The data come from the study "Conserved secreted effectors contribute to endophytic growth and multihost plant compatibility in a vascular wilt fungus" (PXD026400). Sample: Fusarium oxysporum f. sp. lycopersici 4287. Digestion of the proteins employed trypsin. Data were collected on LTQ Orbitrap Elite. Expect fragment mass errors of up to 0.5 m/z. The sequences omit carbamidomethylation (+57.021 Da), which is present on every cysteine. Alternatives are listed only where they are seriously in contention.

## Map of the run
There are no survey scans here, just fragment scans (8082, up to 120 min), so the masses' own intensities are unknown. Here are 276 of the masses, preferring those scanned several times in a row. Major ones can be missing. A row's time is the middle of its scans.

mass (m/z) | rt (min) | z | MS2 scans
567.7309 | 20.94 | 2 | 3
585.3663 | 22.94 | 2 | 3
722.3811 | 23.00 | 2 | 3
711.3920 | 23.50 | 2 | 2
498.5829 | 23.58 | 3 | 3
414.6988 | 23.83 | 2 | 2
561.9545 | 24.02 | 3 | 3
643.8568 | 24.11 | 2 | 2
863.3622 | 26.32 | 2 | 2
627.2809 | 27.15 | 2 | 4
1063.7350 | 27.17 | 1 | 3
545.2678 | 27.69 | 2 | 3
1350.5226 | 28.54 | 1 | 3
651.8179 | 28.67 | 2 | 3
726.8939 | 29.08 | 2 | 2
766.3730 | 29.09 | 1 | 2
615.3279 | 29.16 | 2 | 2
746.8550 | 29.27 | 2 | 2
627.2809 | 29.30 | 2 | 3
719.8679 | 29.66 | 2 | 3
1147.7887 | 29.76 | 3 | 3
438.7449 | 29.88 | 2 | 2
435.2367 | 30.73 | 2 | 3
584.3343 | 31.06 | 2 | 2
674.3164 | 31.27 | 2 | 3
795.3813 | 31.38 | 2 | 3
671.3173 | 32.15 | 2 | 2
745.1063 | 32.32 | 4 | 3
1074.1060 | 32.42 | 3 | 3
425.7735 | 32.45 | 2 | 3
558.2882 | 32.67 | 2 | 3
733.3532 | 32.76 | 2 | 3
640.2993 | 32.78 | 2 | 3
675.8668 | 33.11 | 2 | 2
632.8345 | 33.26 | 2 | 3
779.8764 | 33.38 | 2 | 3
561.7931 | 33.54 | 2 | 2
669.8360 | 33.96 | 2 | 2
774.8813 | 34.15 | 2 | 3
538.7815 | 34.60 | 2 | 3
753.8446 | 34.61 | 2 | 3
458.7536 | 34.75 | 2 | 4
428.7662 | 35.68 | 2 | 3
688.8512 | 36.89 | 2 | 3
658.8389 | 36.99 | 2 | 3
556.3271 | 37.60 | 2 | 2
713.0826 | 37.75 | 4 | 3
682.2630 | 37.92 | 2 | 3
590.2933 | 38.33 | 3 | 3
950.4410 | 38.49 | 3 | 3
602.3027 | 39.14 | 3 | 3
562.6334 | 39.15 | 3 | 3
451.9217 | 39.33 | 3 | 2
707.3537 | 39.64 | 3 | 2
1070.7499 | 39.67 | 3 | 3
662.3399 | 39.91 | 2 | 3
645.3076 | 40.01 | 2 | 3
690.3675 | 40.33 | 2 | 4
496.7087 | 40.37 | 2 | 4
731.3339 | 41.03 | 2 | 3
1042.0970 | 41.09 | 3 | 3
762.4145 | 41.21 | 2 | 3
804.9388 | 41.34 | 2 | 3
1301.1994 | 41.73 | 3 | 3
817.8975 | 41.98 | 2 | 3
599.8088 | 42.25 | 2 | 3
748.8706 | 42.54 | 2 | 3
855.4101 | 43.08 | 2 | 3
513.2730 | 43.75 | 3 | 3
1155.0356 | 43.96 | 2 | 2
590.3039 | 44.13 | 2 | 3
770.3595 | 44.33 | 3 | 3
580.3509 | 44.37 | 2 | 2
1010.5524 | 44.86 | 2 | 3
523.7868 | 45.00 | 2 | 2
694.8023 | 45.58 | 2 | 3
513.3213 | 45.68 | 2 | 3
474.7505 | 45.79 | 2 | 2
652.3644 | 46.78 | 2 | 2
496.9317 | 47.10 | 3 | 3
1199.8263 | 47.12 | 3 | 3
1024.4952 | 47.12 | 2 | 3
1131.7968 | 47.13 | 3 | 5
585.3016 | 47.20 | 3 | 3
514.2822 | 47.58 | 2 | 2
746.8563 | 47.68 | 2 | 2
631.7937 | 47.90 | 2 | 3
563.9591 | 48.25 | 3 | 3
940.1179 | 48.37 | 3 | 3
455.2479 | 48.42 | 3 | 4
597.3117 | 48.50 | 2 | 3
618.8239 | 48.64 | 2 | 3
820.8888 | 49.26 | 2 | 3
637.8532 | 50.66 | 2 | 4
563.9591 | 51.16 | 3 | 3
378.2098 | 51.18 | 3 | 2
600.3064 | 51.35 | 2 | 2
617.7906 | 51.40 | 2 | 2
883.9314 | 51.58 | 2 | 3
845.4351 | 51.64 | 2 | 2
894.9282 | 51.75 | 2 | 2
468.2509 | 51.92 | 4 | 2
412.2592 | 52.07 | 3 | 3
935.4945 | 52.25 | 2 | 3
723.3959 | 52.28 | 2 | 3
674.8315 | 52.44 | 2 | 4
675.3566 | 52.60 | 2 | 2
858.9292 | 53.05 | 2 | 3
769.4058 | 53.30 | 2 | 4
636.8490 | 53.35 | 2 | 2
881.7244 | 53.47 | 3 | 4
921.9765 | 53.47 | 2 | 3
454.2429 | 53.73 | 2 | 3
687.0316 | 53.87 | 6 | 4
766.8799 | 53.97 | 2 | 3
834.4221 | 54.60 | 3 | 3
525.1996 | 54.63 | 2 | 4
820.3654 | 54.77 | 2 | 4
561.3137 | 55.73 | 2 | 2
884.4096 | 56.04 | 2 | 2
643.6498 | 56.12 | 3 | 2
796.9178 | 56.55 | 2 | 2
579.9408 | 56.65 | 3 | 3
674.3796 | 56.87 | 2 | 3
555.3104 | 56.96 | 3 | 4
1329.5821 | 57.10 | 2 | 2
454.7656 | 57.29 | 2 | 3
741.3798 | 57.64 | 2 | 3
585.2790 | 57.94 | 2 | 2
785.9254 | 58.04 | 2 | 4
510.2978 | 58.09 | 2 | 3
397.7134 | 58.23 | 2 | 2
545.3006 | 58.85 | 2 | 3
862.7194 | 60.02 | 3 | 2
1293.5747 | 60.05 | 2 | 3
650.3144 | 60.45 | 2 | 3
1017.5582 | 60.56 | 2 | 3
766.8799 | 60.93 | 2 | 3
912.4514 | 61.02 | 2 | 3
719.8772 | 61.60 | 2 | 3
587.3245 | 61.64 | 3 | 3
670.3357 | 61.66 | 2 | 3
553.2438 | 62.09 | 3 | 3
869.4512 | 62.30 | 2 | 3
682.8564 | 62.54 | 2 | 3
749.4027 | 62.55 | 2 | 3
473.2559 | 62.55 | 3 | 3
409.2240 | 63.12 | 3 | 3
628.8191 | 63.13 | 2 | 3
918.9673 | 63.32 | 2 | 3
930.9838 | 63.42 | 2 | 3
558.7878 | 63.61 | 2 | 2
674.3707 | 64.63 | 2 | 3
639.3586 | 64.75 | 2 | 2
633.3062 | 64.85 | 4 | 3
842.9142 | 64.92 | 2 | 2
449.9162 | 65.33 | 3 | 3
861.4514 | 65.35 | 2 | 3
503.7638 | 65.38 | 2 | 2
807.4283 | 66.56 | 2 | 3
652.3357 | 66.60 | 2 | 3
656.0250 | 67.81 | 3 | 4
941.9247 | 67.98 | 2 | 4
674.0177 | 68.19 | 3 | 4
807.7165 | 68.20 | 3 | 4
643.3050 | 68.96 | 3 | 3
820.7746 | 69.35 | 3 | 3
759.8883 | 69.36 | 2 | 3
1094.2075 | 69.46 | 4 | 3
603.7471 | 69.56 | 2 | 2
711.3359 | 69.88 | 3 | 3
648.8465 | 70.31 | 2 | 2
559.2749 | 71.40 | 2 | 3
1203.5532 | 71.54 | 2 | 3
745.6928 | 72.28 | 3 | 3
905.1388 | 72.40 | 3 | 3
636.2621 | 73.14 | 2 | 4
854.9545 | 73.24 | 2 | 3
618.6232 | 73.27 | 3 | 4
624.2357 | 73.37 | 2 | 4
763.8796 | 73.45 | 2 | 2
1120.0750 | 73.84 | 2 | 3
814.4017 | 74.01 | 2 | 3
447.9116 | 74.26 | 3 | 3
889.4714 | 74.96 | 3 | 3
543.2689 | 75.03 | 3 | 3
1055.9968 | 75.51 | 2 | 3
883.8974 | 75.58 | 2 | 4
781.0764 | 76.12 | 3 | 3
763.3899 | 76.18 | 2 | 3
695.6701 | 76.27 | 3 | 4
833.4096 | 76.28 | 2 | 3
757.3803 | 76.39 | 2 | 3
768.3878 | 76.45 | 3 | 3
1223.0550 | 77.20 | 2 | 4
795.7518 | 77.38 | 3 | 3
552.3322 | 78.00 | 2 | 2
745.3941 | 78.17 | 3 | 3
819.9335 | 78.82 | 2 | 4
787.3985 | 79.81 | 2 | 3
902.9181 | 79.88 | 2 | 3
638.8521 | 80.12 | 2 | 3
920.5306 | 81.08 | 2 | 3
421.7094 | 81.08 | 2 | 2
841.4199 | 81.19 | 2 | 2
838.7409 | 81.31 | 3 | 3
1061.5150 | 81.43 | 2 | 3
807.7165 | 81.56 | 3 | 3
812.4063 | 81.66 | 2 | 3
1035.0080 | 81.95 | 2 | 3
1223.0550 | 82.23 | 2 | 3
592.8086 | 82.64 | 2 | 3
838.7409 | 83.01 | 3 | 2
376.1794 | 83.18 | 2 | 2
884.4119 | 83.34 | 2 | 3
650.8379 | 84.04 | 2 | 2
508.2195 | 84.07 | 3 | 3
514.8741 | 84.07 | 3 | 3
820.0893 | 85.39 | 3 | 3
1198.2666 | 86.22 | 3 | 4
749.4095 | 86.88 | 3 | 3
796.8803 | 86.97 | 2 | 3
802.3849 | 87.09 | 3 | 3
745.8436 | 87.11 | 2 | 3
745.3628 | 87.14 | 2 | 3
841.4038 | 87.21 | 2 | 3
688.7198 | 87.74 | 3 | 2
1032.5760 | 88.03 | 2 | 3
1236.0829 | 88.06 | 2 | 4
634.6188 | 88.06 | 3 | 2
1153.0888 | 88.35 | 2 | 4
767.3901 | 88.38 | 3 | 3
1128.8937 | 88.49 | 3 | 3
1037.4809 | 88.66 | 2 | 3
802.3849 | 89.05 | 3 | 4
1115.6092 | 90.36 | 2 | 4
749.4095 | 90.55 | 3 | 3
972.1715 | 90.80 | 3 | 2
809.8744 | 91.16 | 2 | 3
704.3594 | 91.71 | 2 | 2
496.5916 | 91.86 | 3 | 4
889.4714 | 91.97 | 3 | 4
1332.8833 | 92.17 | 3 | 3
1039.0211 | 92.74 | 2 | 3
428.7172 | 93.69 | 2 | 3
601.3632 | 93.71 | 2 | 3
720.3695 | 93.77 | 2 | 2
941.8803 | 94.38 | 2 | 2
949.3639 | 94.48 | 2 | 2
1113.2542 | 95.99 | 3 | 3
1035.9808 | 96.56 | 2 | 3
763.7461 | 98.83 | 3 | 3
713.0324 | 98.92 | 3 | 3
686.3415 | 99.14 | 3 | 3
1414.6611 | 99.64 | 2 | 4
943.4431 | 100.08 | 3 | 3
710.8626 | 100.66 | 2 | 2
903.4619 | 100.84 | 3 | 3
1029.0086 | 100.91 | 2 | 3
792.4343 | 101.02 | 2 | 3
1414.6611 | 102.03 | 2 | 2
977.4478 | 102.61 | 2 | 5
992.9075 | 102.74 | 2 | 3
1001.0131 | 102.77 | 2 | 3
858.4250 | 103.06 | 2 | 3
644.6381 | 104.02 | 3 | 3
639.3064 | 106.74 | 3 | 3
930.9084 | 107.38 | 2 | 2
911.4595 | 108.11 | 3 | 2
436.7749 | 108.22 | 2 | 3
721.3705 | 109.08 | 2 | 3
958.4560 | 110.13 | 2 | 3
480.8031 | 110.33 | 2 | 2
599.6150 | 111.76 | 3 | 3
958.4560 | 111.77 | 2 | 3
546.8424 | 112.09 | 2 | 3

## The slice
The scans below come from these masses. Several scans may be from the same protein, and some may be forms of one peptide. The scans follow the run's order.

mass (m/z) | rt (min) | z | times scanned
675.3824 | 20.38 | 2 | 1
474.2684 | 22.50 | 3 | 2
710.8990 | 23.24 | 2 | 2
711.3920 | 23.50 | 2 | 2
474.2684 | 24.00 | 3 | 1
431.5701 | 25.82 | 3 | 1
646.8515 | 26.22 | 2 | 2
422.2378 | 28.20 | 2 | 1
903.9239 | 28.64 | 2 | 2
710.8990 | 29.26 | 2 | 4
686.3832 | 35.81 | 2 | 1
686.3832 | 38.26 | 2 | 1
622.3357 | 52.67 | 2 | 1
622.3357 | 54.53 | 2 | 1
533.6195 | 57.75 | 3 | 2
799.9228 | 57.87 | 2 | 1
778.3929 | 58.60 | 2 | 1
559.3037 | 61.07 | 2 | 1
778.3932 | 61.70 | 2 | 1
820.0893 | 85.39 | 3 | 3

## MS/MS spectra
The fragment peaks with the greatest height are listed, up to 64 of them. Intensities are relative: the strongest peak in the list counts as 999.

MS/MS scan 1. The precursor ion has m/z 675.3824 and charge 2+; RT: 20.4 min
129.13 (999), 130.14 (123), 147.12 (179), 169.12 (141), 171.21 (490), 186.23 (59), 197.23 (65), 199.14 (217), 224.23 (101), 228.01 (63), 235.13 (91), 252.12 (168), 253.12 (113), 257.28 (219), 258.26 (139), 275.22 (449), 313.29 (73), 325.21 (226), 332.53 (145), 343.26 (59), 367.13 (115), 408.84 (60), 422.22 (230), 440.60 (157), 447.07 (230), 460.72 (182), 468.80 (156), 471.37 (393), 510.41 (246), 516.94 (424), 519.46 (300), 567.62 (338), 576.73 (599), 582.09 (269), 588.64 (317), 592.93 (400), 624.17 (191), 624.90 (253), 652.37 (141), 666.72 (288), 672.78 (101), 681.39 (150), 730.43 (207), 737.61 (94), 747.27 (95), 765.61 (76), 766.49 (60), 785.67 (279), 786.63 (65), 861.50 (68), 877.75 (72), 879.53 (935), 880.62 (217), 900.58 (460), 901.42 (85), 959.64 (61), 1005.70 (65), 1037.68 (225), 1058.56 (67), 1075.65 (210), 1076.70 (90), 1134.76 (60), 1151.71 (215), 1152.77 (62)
Fragment ions: 147.12 [y_1], 275.22 [y_2], 471.37 [y_4], 785.67 [y_7], 900.58 [y_8], 1037.68 [y_9], 519.46 [y_9^2], 1151.71 [y_10], 576.73 [y_10^2], 199.14 [b_2], 313.29 [b_3], 652.37 [b_6], 765.61 [b_7], 879.53 [b_8], 1075.65 [b_10], 129.13 [y_1-H2O], 257.28 [y_2-H2O], 1134.76 [y_10-NH3], 861.50 [b_8-H2O], 959.64 [b_9-NH3], 1058.56 [b_10-NH3], 171.21 [a_2], 666.72 [parent-H2O^2], 786.63 [y_7 iso1], 880.62 [b_8 iso1], 901.42 [y_8 iso1], 1076.70 [b_10 iso1], 1152.77 [y_10 iso1]
Best hit: VVNHDSLNPVKK
Confidence: confident, 99%
From: Uncharacterized protein (FOXG_17014, A0A0J9WBF3)

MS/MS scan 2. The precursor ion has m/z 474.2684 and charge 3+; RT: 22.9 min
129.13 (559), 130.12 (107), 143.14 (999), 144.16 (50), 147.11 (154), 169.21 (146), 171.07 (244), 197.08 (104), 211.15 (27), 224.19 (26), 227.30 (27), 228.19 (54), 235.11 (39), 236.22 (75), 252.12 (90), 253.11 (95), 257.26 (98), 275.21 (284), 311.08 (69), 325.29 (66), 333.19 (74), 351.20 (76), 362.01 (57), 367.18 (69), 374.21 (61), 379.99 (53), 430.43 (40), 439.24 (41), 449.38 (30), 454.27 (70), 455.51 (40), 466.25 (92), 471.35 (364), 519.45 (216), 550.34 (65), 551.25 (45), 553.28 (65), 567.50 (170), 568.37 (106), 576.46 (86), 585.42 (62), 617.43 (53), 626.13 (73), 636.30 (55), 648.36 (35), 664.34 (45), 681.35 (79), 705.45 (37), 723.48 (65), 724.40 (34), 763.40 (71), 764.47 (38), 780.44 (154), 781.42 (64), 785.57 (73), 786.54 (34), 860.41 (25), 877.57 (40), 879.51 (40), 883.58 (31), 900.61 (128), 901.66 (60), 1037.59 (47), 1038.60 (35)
Compared with scan 1, this peptide measures about 71.03 Da heavier. Recurring here: scan 1's y_1, y_2, y_4, y_7, y_8, y_9, y_9^2 and y_10^2. Shifted by that mass: scan 1's b_6 to 723.48 (b_7 here).
Fragment ions: 147.11 [y_1], 275.21 [y_2], 374.21 [y_3], 471.35 [y_4], 236.22 [y_4^2], 585.42 [y_5], 785.57 [y_7], 900.61 [y_8], 1037.59 [y_9], 519.45 [y_9^2], 576.46 [y_10^2], 171.07 [b_2], 636.30 [b_6], 723.48 [b_7], 129.13 [y_1-H2O], 257.26 [y_2-H2O], 454.27 [y_4-NH3], 367.18 [b_4-NH3], 143.14 [a_2], 252.12 [b_3-H2O or b_5-H2O^2], 567.50 [y_10-H2O^2 or y_5-H2O], 724.40 [b_7 iso1], 786.54 [y_7 iso1], 901.66 [y_8 iso1], 1038.60 [y_9 iso1]
Best hit: AVVNHDSLNPVKK
Confidence: confident, 99%
From: Uncharacterized protein (FOXG_17014, A0A0J9WBF3)

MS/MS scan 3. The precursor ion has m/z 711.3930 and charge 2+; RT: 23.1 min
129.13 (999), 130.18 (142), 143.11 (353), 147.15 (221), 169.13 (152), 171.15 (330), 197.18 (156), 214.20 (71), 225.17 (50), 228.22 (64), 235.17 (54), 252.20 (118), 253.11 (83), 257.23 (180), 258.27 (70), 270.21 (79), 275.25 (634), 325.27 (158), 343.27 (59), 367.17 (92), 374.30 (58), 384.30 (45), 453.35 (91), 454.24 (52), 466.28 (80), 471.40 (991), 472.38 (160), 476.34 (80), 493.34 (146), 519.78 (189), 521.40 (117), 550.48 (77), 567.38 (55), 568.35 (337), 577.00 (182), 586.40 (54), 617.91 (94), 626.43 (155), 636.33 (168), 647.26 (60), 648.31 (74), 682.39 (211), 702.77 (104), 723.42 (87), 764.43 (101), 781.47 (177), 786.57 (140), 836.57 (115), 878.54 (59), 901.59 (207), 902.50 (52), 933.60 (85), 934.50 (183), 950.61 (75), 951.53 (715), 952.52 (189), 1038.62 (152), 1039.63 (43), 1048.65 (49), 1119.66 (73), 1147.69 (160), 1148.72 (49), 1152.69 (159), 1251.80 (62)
Relative to scan 2, the neutral mass is about 0.99 Da heavier. The peaks in common include that scan's b_2, b_6, b_7, y_1, y_2, y_3, y_4 and y_9^2.
Fragment ions: 147.15 [y_1], 275.25 [y_2], 374.30 [y_3], 471.40 [y_4], 586.40 [y_5], 786.57 [y_7], 901.59 [y_8], 1038.62 [y_9], 519.78 [y_9^2], 1152.69 [y_10], 577.00 [y_10^2], 1251.80 [y_11], 626.43 [y_11^2], 171.15 [b_2], 270.21 [b_3], 384.30 [b_4], 521.40 [b_5], 636.33 [b_6], 723.42 [b_7], 836.57 [b_8], 951.53 [b_9], 476.34 [b_9^2], 1048.65 [b_10], 1147.69 [b_11], 129.13 [y_1-H2O], 257.23 [y_2-H2O], 453.35 [y_4-H2O], 568.35 [y_5-H2O], 682.39 [y_6-NH3], 252.20 [b_3-H2O], 367.17 [b_4-NH3], 933.60 [b_9-H2O], 934.50 [b_9-NH3], 143.11 [a_2], 493.34 [a_5], 1119.66 [a_11], 702.77 [parent-H2O^2], 472.38 [y_4 iso1], 902.50 [y_8 iso1], 952.52 [b_9 iso1], 1039.63 [y_9 iso1], 1148.72 [b_11 iso1]
Best hit: AVVNHDSLN[Deamidated]PVKK
Confidence: confident, 99%
From: Uncharacterized protein (FOXG_17014, A0A0J9WBF3)

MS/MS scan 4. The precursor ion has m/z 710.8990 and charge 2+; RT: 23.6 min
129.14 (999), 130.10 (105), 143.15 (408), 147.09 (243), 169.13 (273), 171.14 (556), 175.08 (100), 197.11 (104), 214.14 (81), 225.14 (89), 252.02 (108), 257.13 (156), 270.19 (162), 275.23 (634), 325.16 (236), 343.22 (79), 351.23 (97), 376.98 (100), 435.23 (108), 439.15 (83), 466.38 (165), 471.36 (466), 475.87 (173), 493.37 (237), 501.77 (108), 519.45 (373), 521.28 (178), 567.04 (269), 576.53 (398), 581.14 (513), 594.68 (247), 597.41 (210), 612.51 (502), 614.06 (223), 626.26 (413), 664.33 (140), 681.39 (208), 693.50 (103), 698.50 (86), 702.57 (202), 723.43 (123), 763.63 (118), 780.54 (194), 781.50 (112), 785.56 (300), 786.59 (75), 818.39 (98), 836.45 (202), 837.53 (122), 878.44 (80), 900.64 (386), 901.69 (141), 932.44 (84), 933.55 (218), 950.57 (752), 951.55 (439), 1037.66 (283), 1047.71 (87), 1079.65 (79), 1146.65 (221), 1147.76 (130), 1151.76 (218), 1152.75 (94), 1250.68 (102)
The same neutral mass as scan 2, in a different charge state. Shared peaks include that scan's y_1, y_2, y_4, y_7, y_8, y_9, y_9^2 and y_10^2.
Fragment ions: 147.09 [y_1], 275.23 [y_2], 471.36 [y_4], 698.50 [y_6], 785.56 [y_7], 900.64 [y_8], 1037.66 [y_9], 519.45 [y_9^2], 1151.76 [y_10], 576.53 [y_10^2], 1250.68 [y_11], 626.26 [y_11^2], 171.14 [b_2], 270.19 [b_3], 521.28 [b_5], 723.43 [b_7], 836.45 [b_8], 950.57 [b_9], 475.87 [b_9^2], 1047.71 [b_10], 1146.65 [b_11], 129.14 [y_1-H2O], 818.39 [b_8-H2O], 932.44 [b_9-H2O], 933.55 [b_9-NH3], 143.15 [a_2], 493.37 [a_5], 786.59 [y_7 iso1], 837.53 [b_8 iso1], 901.69 [y_8 iso1], 951.55 [b_9 iso1], 1147.76 [b_11 iso1], 1152.75 [y_10 iso1]
Best hit: AVVNHDSLNPVKK
Confidence: confident, 99%
From: Uncharacterized protein (FOXG_17014, A0A0J9WBF3)

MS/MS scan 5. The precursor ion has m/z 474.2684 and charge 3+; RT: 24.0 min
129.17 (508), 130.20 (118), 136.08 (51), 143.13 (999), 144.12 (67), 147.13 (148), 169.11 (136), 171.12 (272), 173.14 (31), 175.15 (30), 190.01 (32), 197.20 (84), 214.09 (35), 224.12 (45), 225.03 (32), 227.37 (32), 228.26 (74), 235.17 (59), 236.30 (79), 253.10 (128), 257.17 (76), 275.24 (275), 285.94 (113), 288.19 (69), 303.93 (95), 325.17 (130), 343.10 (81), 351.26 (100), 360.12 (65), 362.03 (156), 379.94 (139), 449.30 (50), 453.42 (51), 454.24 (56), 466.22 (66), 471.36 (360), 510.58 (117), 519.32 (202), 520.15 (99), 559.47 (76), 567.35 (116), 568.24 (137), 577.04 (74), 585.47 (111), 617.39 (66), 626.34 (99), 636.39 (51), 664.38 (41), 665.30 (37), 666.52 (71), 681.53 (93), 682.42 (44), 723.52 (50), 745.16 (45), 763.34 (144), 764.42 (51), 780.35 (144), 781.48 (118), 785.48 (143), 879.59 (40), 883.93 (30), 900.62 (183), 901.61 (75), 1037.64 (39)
Same precursor as scan 2. Recurring here: scan 2's y_2, y_4, y_4^2, y_5, y_7, y_8, y_9 and y_9^2.
Fragment ions: 147.13 [y_1], 275.24 [y_2], 471.36 [y_4], 236.30 [y_4^2], 585.47 [y_5], 785.48 [y_7], 900.62 [y_8], 1037.64 [y_9], 519.32 [y_9^2], 626.34 [y_11^2], 171.12 [b_2], 636.39 [b_6], 362.03 [b_7^2], 129.17 [y_1-H2O], 453.42 [y_4-H2O], 143.13 [a_2], 567.35 [y_5-H2O or y_10-H2O^2], 901.61 [y_8 iso1]
Best hit: AVVNHDSLNPVKK
Confidence: confident, 99%
From: Uncharacterized protein (FOXG_17014, A0A0J9WBF3)

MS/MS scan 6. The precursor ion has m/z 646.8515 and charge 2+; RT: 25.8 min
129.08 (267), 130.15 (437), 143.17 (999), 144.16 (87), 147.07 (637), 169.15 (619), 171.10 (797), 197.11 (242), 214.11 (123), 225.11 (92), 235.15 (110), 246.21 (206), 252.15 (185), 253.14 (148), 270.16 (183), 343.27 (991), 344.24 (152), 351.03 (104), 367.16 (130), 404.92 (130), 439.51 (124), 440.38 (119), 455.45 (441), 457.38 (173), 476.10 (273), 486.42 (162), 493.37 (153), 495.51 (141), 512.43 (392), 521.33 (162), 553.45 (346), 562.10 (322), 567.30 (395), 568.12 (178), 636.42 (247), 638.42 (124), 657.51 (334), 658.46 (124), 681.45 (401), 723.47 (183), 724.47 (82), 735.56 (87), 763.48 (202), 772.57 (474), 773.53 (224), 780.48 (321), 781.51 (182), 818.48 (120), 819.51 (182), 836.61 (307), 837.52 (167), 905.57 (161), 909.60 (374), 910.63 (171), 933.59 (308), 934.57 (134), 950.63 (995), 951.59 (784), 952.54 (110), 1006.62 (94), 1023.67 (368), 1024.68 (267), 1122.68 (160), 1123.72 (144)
Compared with scan 2, this peptide measures about 128.09 Da lighter. Shared peaks include scan 2's b_2, b_6, b_7 and y_1. Shifted by that mass: scan 2's y_3 to 246.21 (y_2 here), y_4 to 343.27 (y_3 here), y_5 to 457.38 (y_4 here), y_7 to 657.51 (y_6 here), y_8 to 772.57 (y_7 here).
Fragment ions: 147.07 [y_1], 246.21 [y_2], 343.27 [y_3], 457.38 [y_4], 657.51 [y_6], 772.57 [y_7], 909.60 [y_8], 455.45 [y_8^2], 1023.67 [y_9], 512.43 [y_9^2], 1122.68 [y_10], 562.10 [y_10^2], 171.10 [b_2], 270.16 [b_3], 521.33 [b_5], 636.42 [b_6], 723.47 [b_7], 836.61 [b_8], 950.63 [b_9], 439.51 [y_4-H2O], 1006.62 [y_9-NH3], 252.15 [b_3-H2O], 367.16 [b_4-NH3], 818.48 [b_8-H2O], 819.51 [b_8-NH3], 143.17 [a_2], 493.37 [a_5], 658.46 [y_6 iso1], 724.47 [b_7 iso1], 773.53 [y_7 iso1], 837.52 [b_8 iso1], 910.63 [y_8 iso1], 1024.68 [y_9 iso1], 1123.72 [y_10 iso1]
Best hit: AVVNHDSLNPVK
Confidence: confident, 99%
From: Uncharacterized protein (FOXG_17014, A0A0J9WBF3)

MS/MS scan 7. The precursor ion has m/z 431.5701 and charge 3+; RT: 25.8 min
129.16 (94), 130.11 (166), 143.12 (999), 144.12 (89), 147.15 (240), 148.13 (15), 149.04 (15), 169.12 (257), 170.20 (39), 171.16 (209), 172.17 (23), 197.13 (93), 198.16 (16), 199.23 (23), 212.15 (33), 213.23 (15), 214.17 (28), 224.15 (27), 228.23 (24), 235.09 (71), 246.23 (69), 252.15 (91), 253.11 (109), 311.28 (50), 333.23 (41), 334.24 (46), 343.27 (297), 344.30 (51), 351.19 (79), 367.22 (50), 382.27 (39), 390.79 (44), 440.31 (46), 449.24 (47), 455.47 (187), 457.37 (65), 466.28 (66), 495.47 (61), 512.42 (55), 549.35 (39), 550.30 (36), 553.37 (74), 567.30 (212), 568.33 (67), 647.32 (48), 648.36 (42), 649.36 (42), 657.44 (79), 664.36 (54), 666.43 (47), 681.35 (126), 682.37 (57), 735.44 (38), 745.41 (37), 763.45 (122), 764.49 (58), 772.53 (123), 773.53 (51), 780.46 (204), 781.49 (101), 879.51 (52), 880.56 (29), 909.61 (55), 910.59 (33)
Same neutral mass as scan 6, in a different charge state and at about the same time. The peaks in common include that scan's y_2, y_3, y_4, y_6, y_7, y_8, y_8^2 and y_9^2.
Fragment ions: 147.15 [y_1], 246.23 [y_2], 343.27 [y_3], 457.37 [y_4], 657.44 [y_6], 772.53 [y_7], 909.61 [y_8], 455.47 [y_8^2], 512.42 [y_9^2], 171.16 [b_2], 129.16 [y_1-H2O], 130.11 [y_1-NH3], 228.23 [y_2-H2O], 440.31 [y_4-NH3], 367.22 [b_4-NH3], 143.12 [a_2], 252.15 [b_3-H2O or b_5-H2O^2], 773.53 [y_7 iso1], 910.59 [y_8 iso1]
Best hit: AVVNHDSLNPVK
Confidence: confident, 99%
From: Uncharacterized protein (FOXG_17014, A0A0J9WBF3)

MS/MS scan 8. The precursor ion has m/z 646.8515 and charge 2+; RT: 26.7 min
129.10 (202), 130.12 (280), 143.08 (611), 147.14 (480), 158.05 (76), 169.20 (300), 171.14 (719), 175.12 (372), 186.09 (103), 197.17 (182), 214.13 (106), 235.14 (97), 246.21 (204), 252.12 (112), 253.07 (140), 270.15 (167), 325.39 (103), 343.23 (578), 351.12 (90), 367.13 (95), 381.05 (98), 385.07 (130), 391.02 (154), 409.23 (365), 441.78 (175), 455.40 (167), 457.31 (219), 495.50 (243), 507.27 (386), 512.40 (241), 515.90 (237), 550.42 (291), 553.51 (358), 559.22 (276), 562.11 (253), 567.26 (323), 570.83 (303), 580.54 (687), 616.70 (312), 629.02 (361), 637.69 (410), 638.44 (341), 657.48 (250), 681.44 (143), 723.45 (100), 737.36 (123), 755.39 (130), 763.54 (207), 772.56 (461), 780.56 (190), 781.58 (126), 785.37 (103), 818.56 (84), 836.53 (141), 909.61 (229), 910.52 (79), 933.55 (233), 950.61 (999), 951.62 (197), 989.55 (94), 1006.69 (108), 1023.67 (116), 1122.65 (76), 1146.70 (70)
Same precursor as scan 6. Shared peaks include that scan's y_6, y_7, y_8, y_8^2, y_9, y_9^2, y_10 and y_10^2.
Fragment ions: 147.14 [y_1], 246.21 [y_2], 343.23 [y_3], 457.31 [y_4], 657.48 [y_6], 772.56 [y_7], 909.61 [y_8], 455.40 [y_8^2], 1023.67 [y_9], 512.40 [y_9^2], 1122.65 [y_10], 562.11 [y_10^2], 171.14 [b_2], 270.15 [b_3], 723.45 [b_7], 836.53 [b_8], 950.61 [b_9], 1146.70 [b_11], 129.10 [y_1-H2O], 130.12 [y_1-NH3], 325.39 [y_3-H2O], 755.39 [y_7-NH3], 252.12 [b_3-H2O], 367.13 [b_4-NH3], 818.56 [b_8-H2O], 933.55 [b_9-NH3], 143.08 [a_2], 637.69 [parent-H2O^2], 910.52 [y_8 iso1], 951.62 [b_9 iso1]
Best hit: AVVNHDSLNPVK
Confidence: confident, 99%
From: Uncharacterized protein (FOXG_17014, A0A0J9WBF3)

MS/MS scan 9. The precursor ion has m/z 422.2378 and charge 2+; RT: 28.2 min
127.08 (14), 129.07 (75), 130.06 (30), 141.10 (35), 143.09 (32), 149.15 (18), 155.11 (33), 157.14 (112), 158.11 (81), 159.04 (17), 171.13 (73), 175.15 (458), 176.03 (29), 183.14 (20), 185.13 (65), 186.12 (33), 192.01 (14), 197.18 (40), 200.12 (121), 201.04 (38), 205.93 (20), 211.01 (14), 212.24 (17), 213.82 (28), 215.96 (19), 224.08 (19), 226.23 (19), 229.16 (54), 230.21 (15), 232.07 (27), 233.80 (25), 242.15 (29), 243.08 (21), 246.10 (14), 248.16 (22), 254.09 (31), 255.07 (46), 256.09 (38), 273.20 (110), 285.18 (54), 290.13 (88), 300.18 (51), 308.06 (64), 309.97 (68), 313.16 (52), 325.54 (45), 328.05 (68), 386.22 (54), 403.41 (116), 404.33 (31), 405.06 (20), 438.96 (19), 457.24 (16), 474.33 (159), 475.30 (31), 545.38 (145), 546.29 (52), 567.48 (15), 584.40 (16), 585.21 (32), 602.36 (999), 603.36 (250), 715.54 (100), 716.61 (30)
Fragment ions: 175.15 [y_1], 290.13 [y_2], 403.41 [y_3], 474.33 [y_4], 545.38 [y_5], 602.36 [y_6], 715.54 [y_7], 129.07 [b_2], 242.15 [b_3], 157.14 [y_1-H2O], 386.22 [y_3-NH3], 273.20 [y_2-NH3 or y_5^2], 404.33 [y_3 iso1], 475.30 [y_4 iso1], 546.29 [y_5 iso1], 603.36 [y_6 iso1], 716.61 [y_7 iso1]
Best hit: GAIGAAIDR
Confidence: confident, 99%
From: Uncharacterized protein (FOXG_17014, A0A0J9WBF3)

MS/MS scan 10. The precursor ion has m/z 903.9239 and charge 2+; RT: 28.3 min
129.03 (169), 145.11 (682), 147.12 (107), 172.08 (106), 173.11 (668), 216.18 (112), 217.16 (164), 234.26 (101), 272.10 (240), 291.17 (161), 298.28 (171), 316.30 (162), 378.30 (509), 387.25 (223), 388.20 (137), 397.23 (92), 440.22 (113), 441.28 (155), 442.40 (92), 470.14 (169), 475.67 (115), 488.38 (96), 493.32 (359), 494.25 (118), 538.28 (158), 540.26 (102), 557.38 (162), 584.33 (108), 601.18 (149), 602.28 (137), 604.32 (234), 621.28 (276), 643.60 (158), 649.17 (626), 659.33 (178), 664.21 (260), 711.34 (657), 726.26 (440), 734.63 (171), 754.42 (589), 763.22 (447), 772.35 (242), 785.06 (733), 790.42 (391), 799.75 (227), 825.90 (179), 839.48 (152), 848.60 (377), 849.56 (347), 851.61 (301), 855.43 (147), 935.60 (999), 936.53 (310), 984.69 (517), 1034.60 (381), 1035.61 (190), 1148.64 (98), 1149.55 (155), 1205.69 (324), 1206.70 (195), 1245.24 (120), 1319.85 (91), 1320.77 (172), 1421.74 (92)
Fragment ions: 147.12 [y_1], 234.26 [y_2], 291.17 [y_3], 378.30 [y_4], 493.32 [y_5], 621.28 [y_6], 734.63 [y_7], 848.60 [y_9], 935.60 [y_10], 1034.60 [y_11], 1148.64 [y_12], 1205.69 [y_13], 1319.85 [y_14], 173.11 [b_2], 272.10 [b_3], 387.25 [b_4], 488.38 [b_5], 659.33 [b_7], 216.18 [y_2-H2O], 217.16 [y_2-NH3], 604.32 [y_6-NH3], 470.14 [b_5-H2O], 584.33 [b_6-H2O], 855.43 [b_9-NH3], 145.11 [a_2], 494.25 [y_5 iso1], 936.53 [y_10 iso1], 1035.61 [y_11 iso1], 1206.70 [y_13 iso1]
Best hit: TAVDTNGNVSGGLQDSGSK
Confidence: confident, 99%
From: Uncharacterized protein (FOXG_17014, A0A0J9WBF3)

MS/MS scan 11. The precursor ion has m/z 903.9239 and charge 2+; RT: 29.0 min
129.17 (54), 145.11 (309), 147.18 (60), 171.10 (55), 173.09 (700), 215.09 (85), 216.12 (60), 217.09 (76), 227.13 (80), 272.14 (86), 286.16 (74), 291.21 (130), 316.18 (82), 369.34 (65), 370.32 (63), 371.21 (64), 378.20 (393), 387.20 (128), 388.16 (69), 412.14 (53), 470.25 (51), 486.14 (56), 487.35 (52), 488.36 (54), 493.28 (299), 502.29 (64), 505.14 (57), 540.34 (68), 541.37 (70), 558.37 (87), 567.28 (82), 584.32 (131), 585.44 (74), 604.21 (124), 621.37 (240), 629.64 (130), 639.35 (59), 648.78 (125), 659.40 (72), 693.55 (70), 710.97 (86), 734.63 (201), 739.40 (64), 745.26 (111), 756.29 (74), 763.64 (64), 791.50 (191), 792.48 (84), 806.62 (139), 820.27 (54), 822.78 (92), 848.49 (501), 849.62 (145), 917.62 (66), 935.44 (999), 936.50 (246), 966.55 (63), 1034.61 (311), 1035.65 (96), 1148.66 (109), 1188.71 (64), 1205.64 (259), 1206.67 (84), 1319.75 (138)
Same precursor as scan 10. Recurring here: scan 10's y_5, y_6, y_9, y_10, y_11, y_12, y_13 and y_14.
Fragment ions: 147.18 [y_1], 291.21 [y_3], 378.20 [y_4], 493.28 [y_5], 621.37 [y_6], 791.50 [y_8], 848.49 [y_9], 935.44 [y_10], 1034.61 [y_11], 1148.66 [y_12], 1205.64 [y_13], 1319.75 [y_14], 710.97 [y_15^2], 173.09 [b_2], 272.14 [b_3], 387.20 [b_4], 488.36 [b_5], 659.40 [b_7], 129.17 [y_1-H2O], 217.09 [y_2-NH3], 917.62 [y_10-H2O], 1188.71 [y_13-NH3], 369.34 [b_4-H2O], 470.25 [b_5-H2O], 584.32 [b_6-H2O], 756.29 [b_8-NH3], 145.11 [a_2], 792.48 [y_8 iso1], 849.62 [y_9 iso1], 936.50 [y_10 iso1], 1035.65 [y_11 iso1], 1206.67 [y_13 iso1]
Best hit: TAVDTNGNVSGGLQDSGSK
Confidence: confident, 99%
From: Uncharacterized protein (FOXG_17014, A0A0J9WBF3)

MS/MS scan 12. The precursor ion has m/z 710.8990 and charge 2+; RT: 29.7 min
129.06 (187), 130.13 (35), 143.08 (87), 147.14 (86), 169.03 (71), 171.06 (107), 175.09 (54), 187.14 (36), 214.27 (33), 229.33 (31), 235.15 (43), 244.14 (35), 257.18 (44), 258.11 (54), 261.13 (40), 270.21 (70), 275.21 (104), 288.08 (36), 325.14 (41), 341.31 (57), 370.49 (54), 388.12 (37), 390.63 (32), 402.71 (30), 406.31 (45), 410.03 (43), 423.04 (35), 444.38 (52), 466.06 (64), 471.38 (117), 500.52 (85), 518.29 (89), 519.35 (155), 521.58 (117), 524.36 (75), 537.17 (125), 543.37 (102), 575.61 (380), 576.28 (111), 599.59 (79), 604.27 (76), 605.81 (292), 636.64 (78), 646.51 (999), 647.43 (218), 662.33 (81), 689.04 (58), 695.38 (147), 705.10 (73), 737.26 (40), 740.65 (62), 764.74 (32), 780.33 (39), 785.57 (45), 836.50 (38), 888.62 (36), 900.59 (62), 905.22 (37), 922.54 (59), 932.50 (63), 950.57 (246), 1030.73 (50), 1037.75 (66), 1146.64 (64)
Same precursor as scan 4, but 6 min later. Recurring here: that scan's y_1, y_2, y_4, y_7, y_8, y_9, y_9^2 and y_10^2.
Fragment ions: 147.14 [y_1], 275.21 [y_2], 471.38 [y_4], 785.57 [y_7], 900.59 [y_8], 1037.75 [y_9], 519.35 [y_9^2], 576.28 [y_10^2], 171.06 [b_2], 270.21 [b_3], 521.58 [b_5], 836.50 [b_8], 950.57 [b_9], 1146.64 [b_11], 129.06 [y_1-H2O], 257.18 [y_2-H2O], 932.50 [b_9-H2O], 143.08 [a_2], 695.38 [a_7], 922.54 [a_9]
Best hit: AVVNHDSLNPVKK
Confidence: confident, 99%
From: Uncharacterized protein (FOXG_17014, A0A0J9WBF3)

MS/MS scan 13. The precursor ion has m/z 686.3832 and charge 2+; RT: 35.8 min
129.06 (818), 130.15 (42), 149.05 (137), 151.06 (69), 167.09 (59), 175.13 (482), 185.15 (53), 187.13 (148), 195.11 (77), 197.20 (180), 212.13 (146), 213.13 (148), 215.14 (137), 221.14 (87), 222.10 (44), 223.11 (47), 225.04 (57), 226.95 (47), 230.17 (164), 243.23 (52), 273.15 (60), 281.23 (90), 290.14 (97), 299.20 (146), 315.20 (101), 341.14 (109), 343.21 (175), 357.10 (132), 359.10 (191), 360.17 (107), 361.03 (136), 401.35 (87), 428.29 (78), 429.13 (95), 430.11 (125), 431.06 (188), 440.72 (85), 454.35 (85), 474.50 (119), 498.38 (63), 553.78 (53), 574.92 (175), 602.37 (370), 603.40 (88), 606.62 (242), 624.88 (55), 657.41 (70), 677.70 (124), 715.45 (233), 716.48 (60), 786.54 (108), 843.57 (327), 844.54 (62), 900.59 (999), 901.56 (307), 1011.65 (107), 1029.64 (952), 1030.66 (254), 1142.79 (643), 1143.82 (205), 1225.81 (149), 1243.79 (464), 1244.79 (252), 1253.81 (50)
Relative to scan 9, the neutral mass is about 528.29 Da heavier. Recurring here: that scan's y_1, y_2, y_4, y_6 and y_7. Shifted by that mass: that scan's b_2 to 657.41 (b_7 here).
Fragment ions: 175.13 [y_1], 290.14 [y_2], 474.50 [y_4], 602.37 [y_6], 715.45 [y_7], 786.54 [y_8], 843.57 [y_9], 900.59 [y_10], 1029.64 [y_11], 1142.79 [y_12], 1243.79 [y_13], 230.17 [b_2], 343.21 [b_3], 657.41 [b_7], 273.15 [y_2-NH3], 1011.65 [y_11-H2O], 1225.81 [y_13-H2O], 212.13 [b_2-H2O], 213.13 [b_2-NH3], 454.35 [b_4-H2O], 315.20 [a_3], 677.70 [parent-H2O^2], 603.40 [y_6 iso1], 716.48 [y_7 iso1], 844.54 [y_9 iso1], 901.56 [y_10 iso1], 1030.66 [y_11 iso1], 1143.82 [y_12 iso1], 1244.79 [y_13 iso1]
Best hit: KTIEGGAIGAAIDR
Confidence: confident, 99%
From: Uncharacterized protein (FOXG_17014, A0A0J9WBF3)

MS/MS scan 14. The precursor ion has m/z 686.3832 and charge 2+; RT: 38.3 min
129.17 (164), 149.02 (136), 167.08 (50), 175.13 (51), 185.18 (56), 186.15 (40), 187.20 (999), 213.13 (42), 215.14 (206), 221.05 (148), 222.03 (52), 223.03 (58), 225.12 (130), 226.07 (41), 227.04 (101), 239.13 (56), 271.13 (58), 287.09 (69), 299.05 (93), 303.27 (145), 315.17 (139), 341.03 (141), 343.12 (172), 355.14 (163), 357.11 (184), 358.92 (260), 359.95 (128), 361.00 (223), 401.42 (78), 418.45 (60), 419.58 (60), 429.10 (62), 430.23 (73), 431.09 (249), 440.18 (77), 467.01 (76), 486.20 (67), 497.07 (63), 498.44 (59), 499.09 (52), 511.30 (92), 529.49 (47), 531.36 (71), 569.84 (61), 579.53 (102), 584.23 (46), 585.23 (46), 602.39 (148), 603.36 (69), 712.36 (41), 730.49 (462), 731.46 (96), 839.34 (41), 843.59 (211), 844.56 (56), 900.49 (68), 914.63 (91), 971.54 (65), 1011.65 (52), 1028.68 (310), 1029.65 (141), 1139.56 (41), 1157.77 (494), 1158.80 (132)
Fragment ions: no ion series assigned
Best hit: unknown

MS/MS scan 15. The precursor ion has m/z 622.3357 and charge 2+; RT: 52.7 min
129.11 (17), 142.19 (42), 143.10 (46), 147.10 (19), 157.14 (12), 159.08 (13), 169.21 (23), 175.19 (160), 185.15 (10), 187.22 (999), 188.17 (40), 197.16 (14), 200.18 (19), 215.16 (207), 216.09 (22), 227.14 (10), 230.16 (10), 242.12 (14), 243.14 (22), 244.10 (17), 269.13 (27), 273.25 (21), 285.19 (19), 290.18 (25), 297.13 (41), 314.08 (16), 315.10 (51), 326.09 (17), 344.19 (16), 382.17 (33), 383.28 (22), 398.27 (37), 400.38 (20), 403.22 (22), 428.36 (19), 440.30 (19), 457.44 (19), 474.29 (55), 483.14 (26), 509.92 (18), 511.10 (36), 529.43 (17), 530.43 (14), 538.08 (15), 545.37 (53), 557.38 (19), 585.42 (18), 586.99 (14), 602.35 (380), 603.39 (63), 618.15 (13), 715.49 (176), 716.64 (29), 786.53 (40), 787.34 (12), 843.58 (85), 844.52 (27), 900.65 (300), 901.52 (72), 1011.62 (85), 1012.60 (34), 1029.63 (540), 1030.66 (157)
Against scan 13, this peptide measures about 128.10 Da lighter. Shared peaks include that scan's y_2, y_4, y_6, y_7, y_8, y_9, y_10 and y_11. Moved by the same mass: that scan's b_3 to 215.16 (b_2 here).
Fragment ions: 175.19 [y_1], 290.18 [y_2], 403.22 [y_3], 474.29 [y_4], 545.37 [y_5], 602.35 [y_6], 715.49 [y_7], 786.53 [y_8], 843.58 [y_9], 900.65 [y_10], 1029.63 [y_11], 215.16 [b_2], 273.25 [y_2-NH3], 1011.62 [y_11-H2O], 187.22 [a_2], 603.39 [y_6 iso1], 716.64 [y_7 iso1], 787.34 [y_8 iso1], 844.52 [y_9 iso1], 901.52 [y_10 iso1], 1030.66 [y_11 iso1]
Best hit: TIEGGAIGAAIDR
Confidence: confident, 99%
From: Uncharacterized protein (FOXG_17014, A0A0J9WBF3)

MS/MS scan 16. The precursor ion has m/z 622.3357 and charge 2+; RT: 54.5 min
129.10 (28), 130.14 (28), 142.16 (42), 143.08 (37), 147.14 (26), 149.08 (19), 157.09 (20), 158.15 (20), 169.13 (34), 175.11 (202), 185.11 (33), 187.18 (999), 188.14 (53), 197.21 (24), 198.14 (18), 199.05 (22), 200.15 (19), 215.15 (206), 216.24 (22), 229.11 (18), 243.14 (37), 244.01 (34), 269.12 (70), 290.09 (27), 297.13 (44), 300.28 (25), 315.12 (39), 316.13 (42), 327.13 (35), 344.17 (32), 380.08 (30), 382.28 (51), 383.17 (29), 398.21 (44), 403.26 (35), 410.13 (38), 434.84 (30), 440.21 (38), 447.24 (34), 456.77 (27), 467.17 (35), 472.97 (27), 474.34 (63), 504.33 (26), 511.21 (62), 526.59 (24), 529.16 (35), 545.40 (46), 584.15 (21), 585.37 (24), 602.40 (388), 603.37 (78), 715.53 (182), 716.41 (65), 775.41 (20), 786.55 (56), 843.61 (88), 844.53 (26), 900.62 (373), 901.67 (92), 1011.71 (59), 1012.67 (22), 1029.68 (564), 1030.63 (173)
Same precursor as scan 15, but 2 min later. The peaks in common include that scan's y_4, y_5, y_6, y_7, y_8, y_9, y_10 and y_11.
Fragment ions: 175.11 [y_1], 290.09 [y_2], 403.26 [y_3], 474.34 [y_4], 545.40 [y_5], 602.40 [y_6], 715.53 [y_7], 786.55 [y_8], 843.61 [y_9], 900.62 [y_10], 1029.68 [y_11], 215.15 [b_2], 585.37 [y_6-NH3], 1011.71 [y_11-H2O], 197.21 [b_2-H2O], 440.21 [b_5-H2O], 187.18 [a_2], 603.37 [y_6 iso1], 716.41 [y_7 iso1], 844.53 [y_9 iso1], 901.67 [y_10 iso1], 1030.63 [y_11 iso1]
Best hit: TIEGGAIGAAIDR
Confidence: confident, 99%
From: Uncharacterized protein (FOXG_17014, A0A0J9WBF3)

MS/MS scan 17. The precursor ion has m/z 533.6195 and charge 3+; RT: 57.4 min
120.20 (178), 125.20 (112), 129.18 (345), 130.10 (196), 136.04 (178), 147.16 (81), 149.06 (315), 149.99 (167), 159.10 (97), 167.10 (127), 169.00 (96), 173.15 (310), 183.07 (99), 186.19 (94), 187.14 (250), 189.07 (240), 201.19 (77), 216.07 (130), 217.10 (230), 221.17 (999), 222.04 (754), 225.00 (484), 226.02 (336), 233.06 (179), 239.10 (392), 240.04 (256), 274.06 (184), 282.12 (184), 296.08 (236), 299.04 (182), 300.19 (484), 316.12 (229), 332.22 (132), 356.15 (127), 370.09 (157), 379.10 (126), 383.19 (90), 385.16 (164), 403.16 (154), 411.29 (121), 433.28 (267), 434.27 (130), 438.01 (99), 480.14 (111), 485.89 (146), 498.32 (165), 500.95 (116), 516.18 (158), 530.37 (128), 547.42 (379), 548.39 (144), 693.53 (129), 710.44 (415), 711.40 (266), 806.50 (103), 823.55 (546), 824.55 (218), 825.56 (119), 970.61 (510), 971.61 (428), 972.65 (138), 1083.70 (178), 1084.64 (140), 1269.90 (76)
Fragment ions: 147.16 [y_1], 332.22 [y_3], 433.28 [y_4], 547.42 [y_5], 710.44 [y_6], 823.55 [y_7], 970.61 [y_8], 485.89 [y_8^2], 1083.70 [y_9], 1269.90 [y_11], 201.19 [b_2], 516.18 [b_5], 129.18 [y_1-H2O], 530.37 [y_5-NH3], 806.50 [y_7-NH3], 498.32 [b_5-H2O], 173.15 [a_2], 120.20 [immonium F], 136.04 [immonium Y], 548.39 [y_5 iso1], 824.55 [y_7 iso1], 1084.64 [y_9 iso1]
Best hit: LSEGELFLYNTGKK
Confidence: confident, 99%
From: Cell wall protein PhiA (FOXG_18408, A0A0J9UHV8)

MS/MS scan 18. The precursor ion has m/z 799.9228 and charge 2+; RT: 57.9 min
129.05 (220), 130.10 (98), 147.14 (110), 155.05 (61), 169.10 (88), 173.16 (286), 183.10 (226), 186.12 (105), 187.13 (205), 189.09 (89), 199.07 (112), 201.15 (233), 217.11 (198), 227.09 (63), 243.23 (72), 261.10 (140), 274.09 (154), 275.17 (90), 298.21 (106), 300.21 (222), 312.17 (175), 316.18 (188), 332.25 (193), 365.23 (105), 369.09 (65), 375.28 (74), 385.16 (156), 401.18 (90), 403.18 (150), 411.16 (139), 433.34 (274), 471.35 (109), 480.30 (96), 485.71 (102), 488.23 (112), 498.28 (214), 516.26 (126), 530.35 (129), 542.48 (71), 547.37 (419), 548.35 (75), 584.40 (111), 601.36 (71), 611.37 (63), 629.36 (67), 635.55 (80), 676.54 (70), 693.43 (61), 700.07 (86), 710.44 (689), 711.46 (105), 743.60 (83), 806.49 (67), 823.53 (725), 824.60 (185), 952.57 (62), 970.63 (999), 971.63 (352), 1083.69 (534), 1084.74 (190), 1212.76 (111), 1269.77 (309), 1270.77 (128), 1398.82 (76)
The same neutral mass as scan 17, at another charge. Recurring here: scan 17's y_3, y_4, y_5, y_6, y_7, y_8, y_9 and y_11.
Fragment ions: 147.14 [y_1], 332.25 [y_3], 433.34 [y_4], 547.37 [y_5], 710.44 [y_6], 823.53 [y_7], 970.63 [y_8], 1083.69 [y_9], 542.48 [y_9^2], 1212.76 [y_10], 1269.77 [y_11], 635.55 [y_11^2], 1398.82 [y_12], 700.07 [y_12^2], 743.60 [y_13^2], 201.15 [b_2], 516.26 [b_5], 629.36 [b_6], 530.35 [y_5-NH3], 693.43 [y_6-NH3], 806.49 [y_7-NH3], 952.57 [y_8-H2O], 183.10 [b_2-H2O], 312.17 [b_3-H2O], 369.09 [b_4-H2O], 498.28 [b_5-H2O], 611.37 [b_6-H2O], 173.16 [a_2], 488.23 [a_5], 601.36 [a_6], 548.35 [y_5 iso1], 711.46 [y_6 iso1], 824.60 [y_7 iso1], 971.63 [y_8 iso1], 1084.74 [y_9 iso1], 1270.77 [y_11 iso1]
Best hit: LSEGELFLYNTGKK
Confidence: confident, 99%
From: Cell wall protein PhiA (FOXG_18408, A0A0J9UHV8)

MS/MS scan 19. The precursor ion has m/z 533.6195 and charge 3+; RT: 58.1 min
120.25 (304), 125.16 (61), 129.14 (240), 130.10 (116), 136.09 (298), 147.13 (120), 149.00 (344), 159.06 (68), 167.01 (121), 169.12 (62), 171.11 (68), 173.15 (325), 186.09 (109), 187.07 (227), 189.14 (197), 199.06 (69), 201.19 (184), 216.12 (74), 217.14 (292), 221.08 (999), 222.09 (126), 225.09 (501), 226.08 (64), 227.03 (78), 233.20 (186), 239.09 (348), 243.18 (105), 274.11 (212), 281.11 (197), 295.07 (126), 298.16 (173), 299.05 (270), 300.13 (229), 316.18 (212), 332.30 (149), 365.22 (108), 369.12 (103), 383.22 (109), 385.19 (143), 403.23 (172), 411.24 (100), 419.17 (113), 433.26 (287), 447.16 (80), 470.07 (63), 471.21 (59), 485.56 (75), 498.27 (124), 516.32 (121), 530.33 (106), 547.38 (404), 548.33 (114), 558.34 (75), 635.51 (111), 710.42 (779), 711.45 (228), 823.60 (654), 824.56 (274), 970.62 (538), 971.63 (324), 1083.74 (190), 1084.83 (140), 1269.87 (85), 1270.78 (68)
Same precursor as scan 17. Recurring here: that scan's y_3, y_4, y_5, y_6, y_7, y_8, y_9 and y_11.
Fragment ions: 147.13 [y_1], 332.30 [y_3], 433.26 [y_4], 217.14 [y_4^2], 547.38 [y_5], 710.42 [y_6], 823.60 [y_7], 970.62 [y_8], 1083.74 [y_9], 1269.87 [y_11], 635.51 [y_11^2], 201.19 [b_2], 516.32 [b_5], 129.14 [y_1-H2O], 530.33 [y_5-NH3], 498.27 [b_5-H2O], 173.15 [a_2], 120.25 [immonium F], 136.09 [immonium Y], 548.33 [y_5 iso1], 711.45 [y_6 iso1], 824.56 [y_7 iso1], 971.63 [y_8 iso1], 1084.83 [y_9 iso1], 1270.78 [y_11 iso1]
Best hit: LSEGELFLYNTGKK
Confidence: confident, 99%
From: Cell wall protein PhiA (FOXG_18408, A0A0J9UHV8)

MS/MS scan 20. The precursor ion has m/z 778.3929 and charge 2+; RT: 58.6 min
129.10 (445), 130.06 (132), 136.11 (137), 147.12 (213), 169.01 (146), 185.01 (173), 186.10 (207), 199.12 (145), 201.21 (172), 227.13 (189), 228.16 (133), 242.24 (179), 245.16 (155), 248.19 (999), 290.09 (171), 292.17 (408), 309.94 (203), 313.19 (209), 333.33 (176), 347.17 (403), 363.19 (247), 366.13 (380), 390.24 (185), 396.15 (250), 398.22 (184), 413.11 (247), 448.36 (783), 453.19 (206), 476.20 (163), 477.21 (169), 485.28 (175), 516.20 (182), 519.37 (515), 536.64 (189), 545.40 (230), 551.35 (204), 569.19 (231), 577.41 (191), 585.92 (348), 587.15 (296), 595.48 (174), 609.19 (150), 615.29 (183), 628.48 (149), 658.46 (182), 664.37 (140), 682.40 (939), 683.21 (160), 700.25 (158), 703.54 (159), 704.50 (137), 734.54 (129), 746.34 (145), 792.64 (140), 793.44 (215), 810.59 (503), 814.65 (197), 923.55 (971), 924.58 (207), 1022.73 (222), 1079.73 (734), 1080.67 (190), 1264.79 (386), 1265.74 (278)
Fragment ions: 147.12 [y_1], 248.19 [y_2], 347.17 [y_3], 448.36 [y_4], 519.37 [y_5], 682.40 [y_6], 810.59 [y_7], 923.55 [y_8], 1022.73 [y_9], 1079.73 [y_10], 1264.79 [y_12], 292.17 [b_3], 477.21 [b_5], 746.34 [b_8], 129.10 [y_1-H2O], 793.44 [y_7-NH3], 516.20 [b_6-H2O], 615.29 [b_7-H2O], 136.11 [immonium Y], 683.21 [y_6 iso1], 924.58 [y_8 iso1], 1080.67 [y_10 iso1], 1265.74 [y_12 iso1]
Best hit: SGM[Oxidation]GQGVLQYATVTK
Confidence: confident, 99%
From: Cell wall protein PhiA (FOXG_18408, A0A0J9UHV8)

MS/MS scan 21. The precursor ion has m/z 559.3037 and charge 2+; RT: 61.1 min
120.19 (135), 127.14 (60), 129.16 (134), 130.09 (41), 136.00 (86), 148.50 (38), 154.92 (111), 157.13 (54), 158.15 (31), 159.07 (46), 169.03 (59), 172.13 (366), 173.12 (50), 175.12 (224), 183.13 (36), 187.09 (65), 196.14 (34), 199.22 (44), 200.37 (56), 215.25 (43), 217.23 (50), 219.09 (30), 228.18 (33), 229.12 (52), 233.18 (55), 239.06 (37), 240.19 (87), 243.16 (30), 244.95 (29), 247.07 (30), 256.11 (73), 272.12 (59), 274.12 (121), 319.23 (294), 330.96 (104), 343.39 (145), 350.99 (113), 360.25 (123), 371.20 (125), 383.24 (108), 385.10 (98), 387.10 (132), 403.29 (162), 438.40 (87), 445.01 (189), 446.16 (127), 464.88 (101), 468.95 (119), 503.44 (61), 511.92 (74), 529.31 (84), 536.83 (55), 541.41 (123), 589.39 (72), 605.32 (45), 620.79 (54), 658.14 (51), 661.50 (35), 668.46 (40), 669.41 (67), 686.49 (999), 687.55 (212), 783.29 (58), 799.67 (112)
Fragment ions: 175.12 [y_1], 403.29 [y_3], 589.39 [y_5], 686.49 [y_6], 799.67 [y_7], 172.13 [b_2], 319.23 [b_3], 529.31 [b_5], 157.13 [y_1-H2O], 668.46 [y_6-H2O], 669.41 [y_6-NH3], 120.19 [immonium F], 687.55 [y_6 iso1]
Best hit: GNFLPSVVER
Confidence: confident, 98%
From: Vacuolar aminopeptidase 1 (FOXG_07850, A0A0J9V267)

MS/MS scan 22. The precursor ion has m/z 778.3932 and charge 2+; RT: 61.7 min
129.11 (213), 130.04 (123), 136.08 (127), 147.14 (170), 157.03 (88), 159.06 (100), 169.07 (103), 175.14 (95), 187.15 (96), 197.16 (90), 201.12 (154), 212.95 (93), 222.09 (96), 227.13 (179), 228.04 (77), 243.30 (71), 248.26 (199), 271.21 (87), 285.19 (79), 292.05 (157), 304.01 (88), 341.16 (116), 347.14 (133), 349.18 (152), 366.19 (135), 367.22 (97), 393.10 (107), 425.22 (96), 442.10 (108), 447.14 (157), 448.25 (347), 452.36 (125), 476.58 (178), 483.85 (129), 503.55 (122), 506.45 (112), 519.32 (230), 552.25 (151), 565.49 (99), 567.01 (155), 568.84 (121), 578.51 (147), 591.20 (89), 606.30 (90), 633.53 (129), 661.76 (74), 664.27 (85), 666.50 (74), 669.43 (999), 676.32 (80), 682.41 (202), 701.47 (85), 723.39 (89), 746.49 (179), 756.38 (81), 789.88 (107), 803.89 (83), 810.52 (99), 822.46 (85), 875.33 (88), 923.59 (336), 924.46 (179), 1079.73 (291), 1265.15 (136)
Same precursor as scan 20, but 3 min later. Shared peaks include that scan's y_2, y_3, y_4, y_5, y_6, y_7, y_8 and y_10.
Fragment ions: 147.14 [y_1], 248.26 [y_2], 347.14 [y_3], 448.25 [y_4], 519.32 [y_5], 682.41 [y_6], 810.52 [y_7], 923.59 [y_8], 1079.73 [y_10], 292.05 [b_3], 349.18 [b_4], 746.49 [b_8], 129.11 [y_1-H2O], 136.08 [immonium Y], 924.46 [y_8 iso1]
Best hit: SGM[Oxidation]GQGVLQYATVTK
Confidence: confident, 99%
From: Cell wall protein PhiA (FOXG_18408, A0A0J9UHV8)

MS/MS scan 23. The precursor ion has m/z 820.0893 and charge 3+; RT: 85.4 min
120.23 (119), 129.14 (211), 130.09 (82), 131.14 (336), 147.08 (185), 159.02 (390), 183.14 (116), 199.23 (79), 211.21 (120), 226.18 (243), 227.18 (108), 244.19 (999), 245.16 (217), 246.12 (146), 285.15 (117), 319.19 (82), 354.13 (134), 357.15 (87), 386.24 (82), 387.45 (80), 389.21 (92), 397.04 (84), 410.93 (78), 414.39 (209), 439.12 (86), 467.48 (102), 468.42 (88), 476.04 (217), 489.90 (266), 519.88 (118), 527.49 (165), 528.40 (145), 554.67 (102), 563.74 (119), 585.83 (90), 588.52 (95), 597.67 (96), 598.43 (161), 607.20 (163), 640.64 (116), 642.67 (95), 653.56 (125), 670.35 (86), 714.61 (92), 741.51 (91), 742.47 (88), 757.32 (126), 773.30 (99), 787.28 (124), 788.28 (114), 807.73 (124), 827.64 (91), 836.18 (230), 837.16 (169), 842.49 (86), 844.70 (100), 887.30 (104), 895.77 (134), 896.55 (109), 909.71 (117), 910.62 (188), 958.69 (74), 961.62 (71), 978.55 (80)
Fragment ions: 147.08 [y_1], 244.19 [y_2], 357.15 [y_3], 414.39 [y_4], 527.49 [y_5], 640.64 [y_6], 844.70 [y_8], 958.69 [y_9], 159.02 [b_2], 978.55 [b_9], 489.90 [b_9^2], 642.67 [b_12^2], 807.73 [b_15^2], 836.18 [b_16^2], 909.71 [b_17^2], 129.14 [y_1-H2O], 226.18 [y_2-H2O], 131.14 [a_2], 120.23 [immonium F]
Best hit: SASPIHFTHFSASENGFLLGLPK selected as M+1
Confidence: likely, 65%
Alternative assignments: SASPIHFTHFSASEN[Deamidated]GFLLGLPK - unlikely, 35%
The 1 Da shift has two readings: isotope or deamidation.
From: Cell wall protein PhiA (FOXG_18408, A0A0J9UHV8)

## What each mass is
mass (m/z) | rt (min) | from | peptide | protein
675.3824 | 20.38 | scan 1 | VVNHDSLNPVKK | Uncharacterized protein (A0A0J9WBF3)
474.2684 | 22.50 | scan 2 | AVVNHDSLNPVKK | Uncharacterized protein (A0A0J9WBF3)
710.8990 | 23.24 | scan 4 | AVVNHDSLNPVKK | Uncharacterized protein (A0A0J9WBF3)
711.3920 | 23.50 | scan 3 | AVVNHDSLN[Deamidated]PVKK | Uncharacterized protein (A0A0J9WBF3)
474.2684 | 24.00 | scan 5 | AVVNHDSLNPVKK | Uncharacterized protein (A0A0J9WBF3)
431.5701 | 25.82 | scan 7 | AVVNHDSLNPVK | Uncharacterized protein (A0A0J9WBF3)
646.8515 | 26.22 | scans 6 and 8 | AVVNHDSLNPVK | Uncharacterized protein (A0A0J9WBF3)
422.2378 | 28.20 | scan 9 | GAIGAAIDR | Uncharacterized protein (A0A0J9WBF3)
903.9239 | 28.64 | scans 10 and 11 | TAVDTNGNVSGGLQDSGSK | Uncharacterized protein (A0A0J9WBF3)
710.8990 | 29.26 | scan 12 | AVVNHDSLNPVKK | Uncharacterized protein (A0A0J9WBF3)
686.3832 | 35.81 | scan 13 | KTIEGGAIGAAIDR | Uncharacterized protein (A0A0J9WBF3)
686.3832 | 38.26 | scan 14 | no label | -
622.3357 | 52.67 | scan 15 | TIEGGAIGAAIDR | Uncharacterized protein (A0A0J9WBF3)
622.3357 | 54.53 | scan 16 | TIEGGAIGAAIDR | Uncharacterized protein (A0A0J9WBF3)
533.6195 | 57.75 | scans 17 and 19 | LSEGELFLYNTGKK | Cell wall protein PhiA (A0A0J9UHV8)
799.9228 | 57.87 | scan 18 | LSEGELFLYNTGKK | Cell wall protein PhiA (A0A0J9UHV8)
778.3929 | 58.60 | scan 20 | SGM[Oxidation]GQGVLQYATVTK | Cell wall protein PhiA (A0A0J9UHV8)
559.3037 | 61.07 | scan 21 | GNFLPSVVER | Vacuolar aminopeptidase 1 (A0A0J9V267)
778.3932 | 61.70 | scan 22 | SGM[Oxidation]GQGVLQYATVTK | Cell wall protein PhiA (A0A0J9UHV8)
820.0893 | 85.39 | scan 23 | SASPIHFTHFSASENGFLLGLPK selected as M+1 (uncertain) | Cell wall protein PhiA (A0A0J9UHV8)

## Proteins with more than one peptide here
- Scans 1, 2, 3, 4, 5, 6, 7, 8, 9, 10, 11, 12, 13, 15 and 16: 7 peptides of Uncharacterized protein (FOXG_17014, A0A0J9WBF3). These scans cover residues 32-57 and 72-90 of its 253 residues.
- Scans 17, 18, 19, 20, 22 and 23: 3 peptides of Cell wall protein PhiA (FOXG_18408, A0A0J9UHV8). These scans cover residues 47-69, 88-101 and 110-124 of its 204 residues.